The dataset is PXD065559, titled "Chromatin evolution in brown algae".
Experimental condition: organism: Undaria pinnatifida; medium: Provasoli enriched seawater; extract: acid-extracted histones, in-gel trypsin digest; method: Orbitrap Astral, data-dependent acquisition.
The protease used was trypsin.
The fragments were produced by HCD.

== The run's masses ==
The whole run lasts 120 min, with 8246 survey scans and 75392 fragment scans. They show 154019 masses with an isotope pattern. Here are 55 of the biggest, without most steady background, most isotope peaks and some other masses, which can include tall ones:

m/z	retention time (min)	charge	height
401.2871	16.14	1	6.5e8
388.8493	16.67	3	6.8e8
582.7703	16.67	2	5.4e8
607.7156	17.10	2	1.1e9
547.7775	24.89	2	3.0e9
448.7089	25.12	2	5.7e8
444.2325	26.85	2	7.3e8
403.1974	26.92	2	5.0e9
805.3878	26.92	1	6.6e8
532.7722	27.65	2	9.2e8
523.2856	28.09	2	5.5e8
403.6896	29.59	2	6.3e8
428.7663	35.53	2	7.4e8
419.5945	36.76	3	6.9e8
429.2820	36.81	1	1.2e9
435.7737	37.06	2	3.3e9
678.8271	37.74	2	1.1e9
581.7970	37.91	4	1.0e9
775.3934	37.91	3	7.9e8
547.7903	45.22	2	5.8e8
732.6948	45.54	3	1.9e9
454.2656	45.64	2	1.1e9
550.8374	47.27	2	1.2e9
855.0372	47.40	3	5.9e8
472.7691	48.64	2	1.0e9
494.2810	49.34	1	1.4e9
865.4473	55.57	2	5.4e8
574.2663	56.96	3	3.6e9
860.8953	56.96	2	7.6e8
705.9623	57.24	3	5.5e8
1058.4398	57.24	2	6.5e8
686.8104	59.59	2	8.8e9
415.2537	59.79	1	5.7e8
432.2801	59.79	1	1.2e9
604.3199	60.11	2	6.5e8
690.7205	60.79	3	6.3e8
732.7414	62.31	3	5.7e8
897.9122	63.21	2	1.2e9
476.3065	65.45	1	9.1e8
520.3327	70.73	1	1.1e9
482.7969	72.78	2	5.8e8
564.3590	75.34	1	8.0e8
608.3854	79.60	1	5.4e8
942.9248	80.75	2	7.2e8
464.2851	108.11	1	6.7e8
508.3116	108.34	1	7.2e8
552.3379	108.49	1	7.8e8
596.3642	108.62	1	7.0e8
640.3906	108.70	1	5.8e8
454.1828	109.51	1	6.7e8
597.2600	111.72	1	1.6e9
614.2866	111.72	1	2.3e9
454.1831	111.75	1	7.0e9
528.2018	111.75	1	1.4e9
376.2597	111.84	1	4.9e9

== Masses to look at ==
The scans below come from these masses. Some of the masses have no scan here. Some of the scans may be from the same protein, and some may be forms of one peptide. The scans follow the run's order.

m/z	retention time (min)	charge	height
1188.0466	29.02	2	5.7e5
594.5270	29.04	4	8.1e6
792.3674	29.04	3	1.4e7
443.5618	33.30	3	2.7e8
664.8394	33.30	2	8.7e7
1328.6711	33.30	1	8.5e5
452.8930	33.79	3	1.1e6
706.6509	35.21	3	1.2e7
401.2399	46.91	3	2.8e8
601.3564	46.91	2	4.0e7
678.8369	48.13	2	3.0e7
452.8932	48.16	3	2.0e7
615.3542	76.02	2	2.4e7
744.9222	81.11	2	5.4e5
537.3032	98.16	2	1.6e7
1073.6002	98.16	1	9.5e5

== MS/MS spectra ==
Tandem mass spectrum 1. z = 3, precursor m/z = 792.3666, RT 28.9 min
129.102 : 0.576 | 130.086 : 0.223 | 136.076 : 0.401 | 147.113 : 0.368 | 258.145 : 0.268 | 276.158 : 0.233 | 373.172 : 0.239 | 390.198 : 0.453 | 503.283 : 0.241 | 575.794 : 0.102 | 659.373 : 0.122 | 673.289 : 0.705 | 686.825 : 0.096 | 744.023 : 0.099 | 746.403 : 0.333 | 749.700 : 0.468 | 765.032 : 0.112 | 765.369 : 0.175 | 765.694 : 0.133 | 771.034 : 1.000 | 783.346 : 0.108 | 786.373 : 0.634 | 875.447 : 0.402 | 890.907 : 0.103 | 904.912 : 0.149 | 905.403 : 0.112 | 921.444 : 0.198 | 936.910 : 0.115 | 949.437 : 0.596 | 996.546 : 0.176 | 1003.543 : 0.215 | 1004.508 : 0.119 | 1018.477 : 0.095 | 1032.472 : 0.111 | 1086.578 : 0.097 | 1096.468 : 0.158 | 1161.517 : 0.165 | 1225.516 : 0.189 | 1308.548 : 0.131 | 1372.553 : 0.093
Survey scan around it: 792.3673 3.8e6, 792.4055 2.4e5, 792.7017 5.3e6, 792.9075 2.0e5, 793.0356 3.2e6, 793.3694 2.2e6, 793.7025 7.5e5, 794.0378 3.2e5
Likeliest peptide: TREGNDLYM(+15.99)EM(+15.99)KESGVINEK - 0.99
Source protein: ATP synthase subunit beta (atpB, A0A6B7ILI1, Scytosiphon promiscuus)
Marked peaks:
771.034,p-CH4SO+++
673.289,b6
786.373,b7
949.437,b8
129.102,y1-H2O
390.198,y3
875.447,y8
136.076,imm(Y)
147.113,y1
746.403,y7
258.145,y2-H2O
503.283,y4
373.172,y3-NH3
276.158,y2
130.086,y1-NH3
1003.543,y9
921.444,a8
1225.516,b10
1161.517,b10-CH4SO
1096.468,b9
1308.548,b11-CH4SO
659.373,y6
936.910,b16++
1032.472,b9-CH4SO
575.794,y10++
1086.578,y10-CH4SO
1372.553,b11

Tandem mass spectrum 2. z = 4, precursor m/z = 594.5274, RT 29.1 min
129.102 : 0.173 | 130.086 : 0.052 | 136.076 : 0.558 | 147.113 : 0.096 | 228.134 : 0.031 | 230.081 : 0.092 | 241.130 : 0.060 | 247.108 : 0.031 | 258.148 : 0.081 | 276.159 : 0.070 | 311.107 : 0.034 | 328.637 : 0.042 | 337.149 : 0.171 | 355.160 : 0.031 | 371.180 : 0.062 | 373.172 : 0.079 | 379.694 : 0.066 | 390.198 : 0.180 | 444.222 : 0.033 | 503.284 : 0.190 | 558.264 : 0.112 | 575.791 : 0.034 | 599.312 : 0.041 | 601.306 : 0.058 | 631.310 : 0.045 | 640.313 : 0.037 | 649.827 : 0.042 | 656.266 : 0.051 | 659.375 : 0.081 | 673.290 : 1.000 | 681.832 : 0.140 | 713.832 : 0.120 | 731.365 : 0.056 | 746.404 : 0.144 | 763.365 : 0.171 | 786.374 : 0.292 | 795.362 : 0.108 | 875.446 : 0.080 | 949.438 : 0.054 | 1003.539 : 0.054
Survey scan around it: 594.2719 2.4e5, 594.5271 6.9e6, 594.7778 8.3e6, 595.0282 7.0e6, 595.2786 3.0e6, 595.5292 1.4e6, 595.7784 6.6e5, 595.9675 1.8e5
Same neutral mass as scan 1, at another charge and at about the same time. Shared peaks include scan 1's y2, y3, y4, y6, y7, y8, y9 and y10++.
Likeliest peptide: TREGNDLYM(+15.99)EM(+15.99)KESGVINEK - 0.99
Source protein: ATP synthase subunit beta (atpB, A0A6B7ILI1, Scytosiphon promiscuus)
Marked peaks:
673.290,b6
136.076,imm(Y)
786.374,b7
503.284,y4
390.198,y3
129.102,y1-H2O
337.149,b6++
763.365,y13-CH4SO++
746.404,y7
681.832,y12-CH4SO++
713.832,y12++
558.264,b5
795.362,y13++
147.113,y1
258.148,y2-H2O
659.375,y6
875.446,y8
373.172,y3-NH3
276.159,y2
241.130,b2-NH3
949.438,b8
1003.539,y9
130.086,y1-NH3
656.266,b6-NH3
631.310,y11-H2O++
328.637,b6-NH3++
640.313,y11++
311.107,YM(+15.99) internal
575.791,y10++
444.222,b4
228.134,IN internal

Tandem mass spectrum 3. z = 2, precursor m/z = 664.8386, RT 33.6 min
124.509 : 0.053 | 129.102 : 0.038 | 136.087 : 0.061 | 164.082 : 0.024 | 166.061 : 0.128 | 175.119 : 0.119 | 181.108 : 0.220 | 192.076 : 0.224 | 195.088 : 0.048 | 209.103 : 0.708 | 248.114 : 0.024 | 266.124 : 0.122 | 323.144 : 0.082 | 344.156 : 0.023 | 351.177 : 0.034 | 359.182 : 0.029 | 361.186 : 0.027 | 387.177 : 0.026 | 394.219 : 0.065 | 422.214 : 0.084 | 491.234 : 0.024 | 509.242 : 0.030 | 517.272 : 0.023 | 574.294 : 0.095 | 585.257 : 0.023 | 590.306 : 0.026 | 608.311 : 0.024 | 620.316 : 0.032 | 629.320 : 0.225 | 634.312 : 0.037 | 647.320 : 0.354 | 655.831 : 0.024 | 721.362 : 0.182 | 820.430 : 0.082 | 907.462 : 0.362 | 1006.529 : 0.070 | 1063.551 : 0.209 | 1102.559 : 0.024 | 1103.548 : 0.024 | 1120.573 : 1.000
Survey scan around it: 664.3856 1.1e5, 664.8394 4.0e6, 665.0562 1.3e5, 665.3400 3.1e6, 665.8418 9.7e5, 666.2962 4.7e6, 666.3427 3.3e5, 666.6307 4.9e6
Likeliest peptide: AHGGVSVFGGVGER - 0.99
Source protein: ATP synthase subunit beta (atpB, A0A6B7ILI1, Scytosiphon promiscuus)
Marked peaks:
1120.573,y12
209.103,b2
907.462,y9
629.320,y13++
181.108,a2
1063.551,y11
721.362,y7
266.124,b3
175.119,y1
574.294,y6
422.214,b5
323.144,b4
820.430,y8
1006.529,y10
394.219,a5
195.088,HG internal
351.177,HGGV internal
620.316,y13-H2O++
509.242,b6
361.186,y3
590.306,b7-H2O
491.234,b6-H2O
608.311,b7
1103.548,y12-NH3
248.114,b3-H2O
1102.559,y12-H2O
655.831,p-H2O++
344.156,y3-NH3
517.272,y5

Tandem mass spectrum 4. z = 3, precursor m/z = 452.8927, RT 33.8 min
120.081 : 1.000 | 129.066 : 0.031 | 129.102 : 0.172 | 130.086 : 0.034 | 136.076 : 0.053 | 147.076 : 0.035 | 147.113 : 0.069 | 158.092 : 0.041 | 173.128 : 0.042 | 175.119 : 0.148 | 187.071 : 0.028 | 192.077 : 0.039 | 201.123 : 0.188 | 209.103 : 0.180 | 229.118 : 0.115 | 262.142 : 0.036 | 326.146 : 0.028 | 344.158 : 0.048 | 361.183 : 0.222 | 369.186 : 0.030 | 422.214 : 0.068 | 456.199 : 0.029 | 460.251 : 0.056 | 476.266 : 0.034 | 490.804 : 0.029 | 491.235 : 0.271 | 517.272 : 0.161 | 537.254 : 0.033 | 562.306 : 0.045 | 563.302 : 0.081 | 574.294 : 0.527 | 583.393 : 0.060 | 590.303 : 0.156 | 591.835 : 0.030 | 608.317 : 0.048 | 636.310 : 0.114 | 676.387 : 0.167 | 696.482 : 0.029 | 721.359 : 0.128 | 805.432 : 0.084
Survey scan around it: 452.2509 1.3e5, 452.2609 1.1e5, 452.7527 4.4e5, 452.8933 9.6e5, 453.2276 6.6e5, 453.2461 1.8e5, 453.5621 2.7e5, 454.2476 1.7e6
Compared with scan 3, the neutral mass is about 27.99 Da heavier. Recurring here: that scan's b2, b5, y1, y3, y5, y6 and y7. Moved by the same mass: scan 3's b7 to 636.310.
Likeliest peptide: AHGGVS(+27.99)VFGGVGER - 0.65
Source protein: ATP synthase subunit beta (atpB, A0A6B7ILI1, Scytosiphon promiscuus), if the peptide is right
Marked peaks:
120.081,imm(F)
574.294,y6
361.183,y3
209.103,b2
517.272,y5
175.119,y1
721.359,y7
636.310,b7
422.214,b5
460.251,y4
608.317,a7
344.158,y3-NH3
158.092,y1-NH3
187.071,GE internal

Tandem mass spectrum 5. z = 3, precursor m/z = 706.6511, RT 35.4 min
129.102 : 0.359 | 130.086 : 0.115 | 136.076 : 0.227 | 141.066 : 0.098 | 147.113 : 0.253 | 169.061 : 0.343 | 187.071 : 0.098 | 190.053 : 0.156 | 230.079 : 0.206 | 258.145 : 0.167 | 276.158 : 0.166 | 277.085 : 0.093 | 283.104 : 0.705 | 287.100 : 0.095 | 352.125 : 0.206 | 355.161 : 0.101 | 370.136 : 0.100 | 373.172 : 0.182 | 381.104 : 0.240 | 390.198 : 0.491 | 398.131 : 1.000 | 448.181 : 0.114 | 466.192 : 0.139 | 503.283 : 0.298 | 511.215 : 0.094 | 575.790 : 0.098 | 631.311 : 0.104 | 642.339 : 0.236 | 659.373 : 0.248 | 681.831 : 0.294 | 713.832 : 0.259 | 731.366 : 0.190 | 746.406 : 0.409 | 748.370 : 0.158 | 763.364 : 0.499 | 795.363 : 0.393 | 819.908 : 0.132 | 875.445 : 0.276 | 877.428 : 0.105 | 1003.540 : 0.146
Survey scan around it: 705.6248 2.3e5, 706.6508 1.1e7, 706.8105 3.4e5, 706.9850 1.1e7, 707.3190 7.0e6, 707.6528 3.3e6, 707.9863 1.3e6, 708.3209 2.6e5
Against scan 1, this peptide measures about 257.15 Da lighter. Shared peaks include scan 1's y2, y3, y4, y6, y7, y8, y9 and y10++.
Likeliest peptide: EGNDLYM(+15.99)EM(+15.99)KESGVINEK - 0.99
Source protein: ATP synthase subunit beta (atpB, A0A6B7ILI1, Scytosiphon promiscuus)
Marked peaks:
398.131,b4-H2O
283.104,b3-H2O
763.364,y13-CH4SO++
390.198,y3
746.406,y7
795.363,y13++
129.102,y1-H2O
169.061,b2-H2O
503.283,y4
681.831,y12-CH4SO++
875.445,y8
713.832,y12++
147.113,y1
659.373,y6
136.076,imm(Y)
230.079,ND internal
373.172,y3-NH3
258.145,y2-H2O
276.158,y2
1003.540,y9
130.086,y1-NH3
631.311,y11-H2O++
187.071,b2
575.790,y10++
287.100,GND internal
511.215,b5-H2O
277.085,M(+15.99)E internal

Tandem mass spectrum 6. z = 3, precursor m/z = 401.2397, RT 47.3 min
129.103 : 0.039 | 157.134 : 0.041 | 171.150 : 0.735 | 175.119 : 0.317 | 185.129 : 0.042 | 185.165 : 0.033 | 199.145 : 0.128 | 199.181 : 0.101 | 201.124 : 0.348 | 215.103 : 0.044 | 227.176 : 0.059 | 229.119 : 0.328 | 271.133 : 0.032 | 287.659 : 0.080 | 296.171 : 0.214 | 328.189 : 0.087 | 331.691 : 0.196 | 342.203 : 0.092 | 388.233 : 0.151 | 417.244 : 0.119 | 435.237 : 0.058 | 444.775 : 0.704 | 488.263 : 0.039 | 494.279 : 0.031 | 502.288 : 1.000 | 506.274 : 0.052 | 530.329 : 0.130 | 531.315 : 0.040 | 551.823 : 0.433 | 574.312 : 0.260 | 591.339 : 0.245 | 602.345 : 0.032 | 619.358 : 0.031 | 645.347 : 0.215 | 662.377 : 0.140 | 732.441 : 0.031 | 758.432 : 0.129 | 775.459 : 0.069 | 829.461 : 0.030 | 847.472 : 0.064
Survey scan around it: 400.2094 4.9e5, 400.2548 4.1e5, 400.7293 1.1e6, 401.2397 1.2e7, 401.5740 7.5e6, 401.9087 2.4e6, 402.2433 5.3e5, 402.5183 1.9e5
Likeliest peptide: VVDLLAPYRR - 0.99
Source protein: ATP synthase subunit beta (atpB, A0A6B7ILI1, Scytosiphon promiscuus)
Marked peaks:
502.288,y8++
171.150,a2
444.775,y7++
551.823,y9++
201.124,DL-CO internal
229.119,DL internal
175.119,y1
574.312,y4-NH3
591.339,y4
645.347,y5-NH3
296.171,y4++
331.691,y5++
388.233,y6++
662.377,y5
758.432,y6-NH3
199.145,b2
199.181,LL-CO internal
342.203,DLL internal
328.189,VDL internal
287.659,y4-NH3++
775.459,y6
227.176,LL internal
215.103,VD internal
185.129,LA internal
157.134,LA-CO internal
488.263,APYR internal
494.279,y3

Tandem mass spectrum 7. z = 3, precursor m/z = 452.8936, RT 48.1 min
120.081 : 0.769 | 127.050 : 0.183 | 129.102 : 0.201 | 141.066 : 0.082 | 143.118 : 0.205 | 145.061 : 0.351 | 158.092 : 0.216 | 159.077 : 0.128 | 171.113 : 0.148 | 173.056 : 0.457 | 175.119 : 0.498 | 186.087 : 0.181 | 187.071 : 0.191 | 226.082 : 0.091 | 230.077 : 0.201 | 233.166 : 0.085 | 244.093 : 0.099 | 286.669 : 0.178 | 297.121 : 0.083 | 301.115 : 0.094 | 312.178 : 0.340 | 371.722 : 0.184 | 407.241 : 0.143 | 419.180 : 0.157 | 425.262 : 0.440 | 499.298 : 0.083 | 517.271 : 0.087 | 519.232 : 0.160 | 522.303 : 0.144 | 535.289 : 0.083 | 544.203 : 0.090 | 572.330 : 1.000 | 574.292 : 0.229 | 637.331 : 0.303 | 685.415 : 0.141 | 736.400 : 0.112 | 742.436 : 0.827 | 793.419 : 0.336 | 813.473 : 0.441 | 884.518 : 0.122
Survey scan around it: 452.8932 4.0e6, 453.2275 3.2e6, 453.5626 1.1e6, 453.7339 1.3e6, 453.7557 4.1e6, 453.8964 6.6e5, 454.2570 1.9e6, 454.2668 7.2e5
Likeliest peptide: (+27.99)-AHGGVSVFGGVGER - 0.35
Source protein: ATP synthase subunit beta (atpB, A0A6B7ILI1, Scytosiphon promiscuus), if the peptide is right
Marked peaks:
120.081,imm(F)
175.119,y1
574.292,y6
158.092,y1-NH3
519.232,b6-H2O
517.271,y5

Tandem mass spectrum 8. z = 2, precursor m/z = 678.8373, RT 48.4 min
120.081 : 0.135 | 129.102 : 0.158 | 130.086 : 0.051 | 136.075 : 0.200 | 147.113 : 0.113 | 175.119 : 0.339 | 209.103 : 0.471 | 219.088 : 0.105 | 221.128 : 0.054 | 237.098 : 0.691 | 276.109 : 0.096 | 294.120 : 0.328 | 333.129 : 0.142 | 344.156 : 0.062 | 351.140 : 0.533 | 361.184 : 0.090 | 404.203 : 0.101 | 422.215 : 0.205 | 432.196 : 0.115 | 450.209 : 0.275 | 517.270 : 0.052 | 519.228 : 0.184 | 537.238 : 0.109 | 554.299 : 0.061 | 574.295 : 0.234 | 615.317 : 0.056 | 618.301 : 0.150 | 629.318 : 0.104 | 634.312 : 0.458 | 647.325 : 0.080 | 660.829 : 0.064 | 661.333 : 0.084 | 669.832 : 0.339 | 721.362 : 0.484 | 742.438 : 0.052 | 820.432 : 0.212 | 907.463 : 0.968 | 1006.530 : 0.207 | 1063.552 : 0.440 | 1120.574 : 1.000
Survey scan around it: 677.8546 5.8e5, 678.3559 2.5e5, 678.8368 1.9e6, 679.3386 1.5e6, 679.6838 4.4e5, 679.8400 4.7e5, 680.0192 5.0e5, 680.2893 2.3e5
Against scan 3, the neutral mass is about 28.00 Da heavier. Recurring here: scan 3's y6, y7, y8, y9, y10, y11, y12 and y13++. Shifted by that mass: that scan's b2 to 237.098, b3 to 294.120, b4 to 351.140, b5 to 450.209, b6 to 537.238.
Likeliest peptide: (+27.99)-AHGGVSVFGGVGER - 0.90
Source protein: ATP synthase subunit beta (atpB, A0A6B7ILI1, Scytosiphon promiscuus)
Marked peaks:
1120.574,y12
907.463,y9
237.098,b2
351.140,b4
721.362,y7
209.103,a2
1063.552,y11
175.119,y1
669.832,p-H2O++
294.120,b3
450.209,b5
574.295,y6
820.432,y8
1006.530,y10
422.215,a5
519.228,b6-H2O
618.301,b7-H2O
333.129,b4-H2O
120.081,imm(F)
432.196,b5-H2O
537.238,b6
219.088,b2-H2O
629.318,y13++
276.109,b3-H2O
361.184,y3
344.156,y3-NH3
517.270,y5

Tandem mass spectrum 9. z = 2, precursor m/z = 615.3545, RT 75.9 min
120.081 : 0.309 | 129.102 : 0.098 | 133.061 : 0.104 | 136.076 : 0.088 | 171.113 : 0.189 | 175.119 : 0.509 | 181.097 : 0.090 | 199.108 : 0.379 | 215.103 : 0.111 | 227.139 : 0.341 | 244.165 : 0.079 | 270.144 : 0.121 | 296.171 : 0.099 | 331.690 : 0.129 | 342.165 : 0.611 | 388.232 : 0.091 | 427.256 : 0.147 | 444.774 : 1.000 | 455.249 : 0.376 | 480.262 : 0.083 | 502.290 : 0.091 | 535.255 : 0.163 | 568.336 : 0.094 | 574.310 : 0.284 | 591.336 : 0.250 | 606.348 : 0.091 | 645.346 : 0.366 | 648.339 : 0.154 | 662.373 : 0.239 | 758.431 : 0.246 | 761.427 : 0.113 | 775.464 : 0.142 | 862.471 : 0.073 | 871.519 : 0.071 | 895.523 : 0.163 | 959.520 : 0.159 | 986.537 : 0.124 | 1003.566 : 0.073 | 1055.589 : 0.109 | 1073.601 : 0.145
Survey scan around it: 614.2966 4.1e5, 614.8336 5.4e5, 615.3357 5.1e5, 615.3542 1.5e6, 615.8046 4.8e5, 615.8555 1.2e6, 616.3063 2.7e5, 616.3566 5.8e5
Compared with scan 6, this peptide measures about 28.00 Da heavier. Recurring here: scan 6's y1, y4, y5, y5++, y6, y6++, y7++ and y8++. Shifted by that mass: scan 6's b2 to 227.139.
Likeliest peptide: (+27.99)-VVDLLAPYRR - 0.85
Source protein: ATP synthase subunit beta (atpB, A0A6B7ILI1, Scytosiphon promiscuus)
Marked peaks:
444.774,y7++
342.165,b3
175.119,y1
455.249,b4
645.346,y5-NH3
227.139,b2
574.310,y4-NH3
591.336,y4
758.431,y6-NH3
662.373,y5
427.256,a4
775.464,y6
331.690,y5++
986.537,y8-NH3
215.103,VD internal
1055.589,b9
568.336,b5
502.290,y8++
388.232,y6++
606.348,p-H2O++
136.076,imm(Y)
1003.566,y8
871.519,y7-NH3

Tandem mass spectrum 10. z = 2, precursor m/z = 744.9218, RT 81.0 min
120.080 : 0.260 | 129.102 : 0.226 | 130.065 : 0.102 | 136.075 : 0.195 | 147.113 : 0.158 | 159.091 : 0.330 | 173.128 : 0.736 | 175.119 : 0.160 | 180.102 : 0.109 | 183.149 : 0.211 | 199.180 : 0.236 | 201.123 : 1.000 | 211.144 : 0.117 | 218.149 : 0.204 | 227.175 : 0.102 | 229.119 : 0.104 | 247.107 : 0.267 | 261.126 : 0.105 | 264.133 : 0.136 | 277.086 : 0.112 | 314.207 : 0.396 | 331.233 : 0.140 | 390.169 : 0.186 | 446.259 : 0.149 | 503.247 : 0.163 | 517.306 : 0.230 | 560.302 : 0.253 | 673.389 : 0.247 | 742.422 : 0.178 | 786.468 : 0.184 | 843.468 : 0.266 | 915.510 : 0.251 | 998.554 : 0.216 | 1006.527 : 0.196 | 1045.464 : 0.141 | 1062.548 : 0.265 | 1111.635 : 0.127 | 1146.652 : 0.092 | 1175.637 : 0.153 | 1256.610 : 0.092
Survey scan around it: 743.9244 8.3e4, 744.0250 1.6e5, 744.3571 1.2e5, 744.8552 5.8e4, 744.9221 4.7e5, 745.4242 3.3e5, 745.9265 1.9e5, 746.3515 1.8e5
Likeliest peptide: TVLIM(+15.99)ELINN(+0.98)IAK - 0.95
Source protein: ATP synthase subunit beta (atpB, A0A6B7ILI1, Scytosiphon promiscuus)
Marked peaks:
201.123,b2
173.128,a2
314.207,b3
1062.548,y9
560.302,y5
915.510,y8
673.389,y6
199.180,LI-CO internal
129.102,y1-H2O
998.554,y9-CH4SO
218.149,y2
390.169,IM(+15.99)E internal
786.468,y7
147.113,y1
1175.637,y10
446.259,y4
331.233,y3
1111.635,y10-CH4SO
277.086,M(+15.99)E internal
261.126,IM(+15.99) internal
229.119,N(+0.98)I internal
227.175,LI internal

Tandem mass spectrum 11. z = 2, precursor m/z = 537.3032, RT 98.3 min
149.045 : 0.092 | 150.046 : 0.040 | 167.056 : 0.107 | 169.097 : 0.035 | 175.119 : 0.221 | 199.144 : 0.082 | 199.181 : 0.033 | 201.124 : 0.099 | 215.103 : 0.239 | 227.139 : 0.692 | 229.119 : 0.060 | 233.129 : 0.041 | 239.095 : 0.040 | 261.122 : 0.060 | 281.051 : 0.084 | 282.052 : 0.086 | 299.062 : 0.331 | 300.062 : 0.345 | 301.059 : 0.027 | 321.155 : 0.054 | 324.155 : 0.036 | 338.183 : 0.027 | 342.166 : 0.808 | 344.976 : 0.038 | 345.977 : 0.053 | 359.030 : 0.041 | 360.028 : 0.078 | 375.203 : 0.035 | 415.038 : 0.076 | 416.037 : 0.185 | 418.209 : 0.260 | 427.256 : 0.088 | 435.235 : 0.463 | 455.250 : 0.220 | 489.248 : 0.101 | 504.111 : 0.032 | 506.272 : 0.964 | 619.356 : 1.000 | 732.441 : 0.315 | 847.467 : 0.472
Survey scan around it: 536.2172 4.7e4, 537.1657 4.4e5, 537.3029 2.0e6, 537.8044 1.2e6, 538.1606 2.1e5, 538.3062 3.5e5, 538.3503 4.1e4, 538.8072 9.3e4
Against scan 9, the neutral mass is about 156.10 Da lighter. The peaks in common include that scan's b2, b3, b4 and y1. Moved by the same mass: scan 9's y4 to 435.235 (y3 here), y5 to 506.272 (y4 here), y6 to 619.356 (y5 here), y8 to 847.467 (y7 here).
Likeliest peptide: (+27.99)-VVDLLAPYR - 0.85
Source protein: ATP synthase subunit beta (atpB, A0A6B7ILI1, Scytosiphon promiscuus)
Marked peaks:
619.356,y5
506.272,y4
342.166,b3
227.139,b2
847.467,y7
435.235,y3
732.441,y6
418.209,y3-NH3
215.103,VD internal
175.119,y1
455.250,b4
489.248,y4-NH3
201.124,DL-CO internal
427.256,a4
199.144,a2
229.119,DL internal
261.122,PY internal
321.155,y2-NH3
233.129,PY-CO internal
324.155,b3-H2O
169.097,AP internal
338.183,y2

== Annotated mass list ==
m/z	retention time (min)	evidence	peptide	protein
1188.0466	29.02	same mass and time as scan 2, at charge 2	TREGNDLYM(+15.99)EM(+15.99)KESGVINEK	atpB
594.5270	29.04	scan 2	TREGNDLYM(+15.99)EM(+15.99)KESGVINEK	atpB
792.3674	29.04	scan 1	TREGNDLYM(+15.99)EM(+15.99)KESGVINEK	atpB
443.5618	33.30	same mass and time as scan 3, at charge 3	AHGGVSVFGGVGER	atpB
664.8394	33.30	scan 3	AHGGVSVFGGVGER	atpB
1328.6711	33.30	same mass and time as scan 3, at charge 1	AHGGVSVFGGVGER	atpB
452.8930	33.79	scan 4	AHGGVS(+27.99)VFGGVGER (uncertain)	atpB, if the peptide is right
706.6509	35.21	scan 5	EGNDLYM(+15.99)EM(+15.99)KESGVINEK	atpB
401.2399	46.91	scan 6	VVDLLAPYRR	atpB
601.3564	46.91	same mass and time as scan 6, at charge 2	VVDLLAPYRR	atpB
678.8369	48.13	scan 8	(+27.99)-AHGGVSVFGGVGER	atpB
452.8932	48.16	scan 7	(+27.99)-AHGGVSVFGGVGER (only a guess)	atpB, if the peptide is right
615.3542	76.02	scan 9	(+27.99)-VVDLLAPYRR	atpB
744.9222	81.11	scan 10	TVLIM(+15.99)ELINN(+0.98)IAK	atpB
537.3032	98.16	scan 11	(+27.99)-VVDLLAPYR	atpB
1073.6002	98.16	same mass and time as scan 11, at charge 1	(+27.99)-VVDLLAPYR	atpB

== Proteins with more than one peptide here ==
- Scans 1, 2, 3, 5, 6, 8, 9, 10 and 11: 6 peptides of ATP synthase subunit beta (atpB, A0A6B7ILI1, Scytosiphon promiscuus). These scans cover residues 144-153 and 168-214 of its 481 residues. Scans 4 and 7 may belong here too.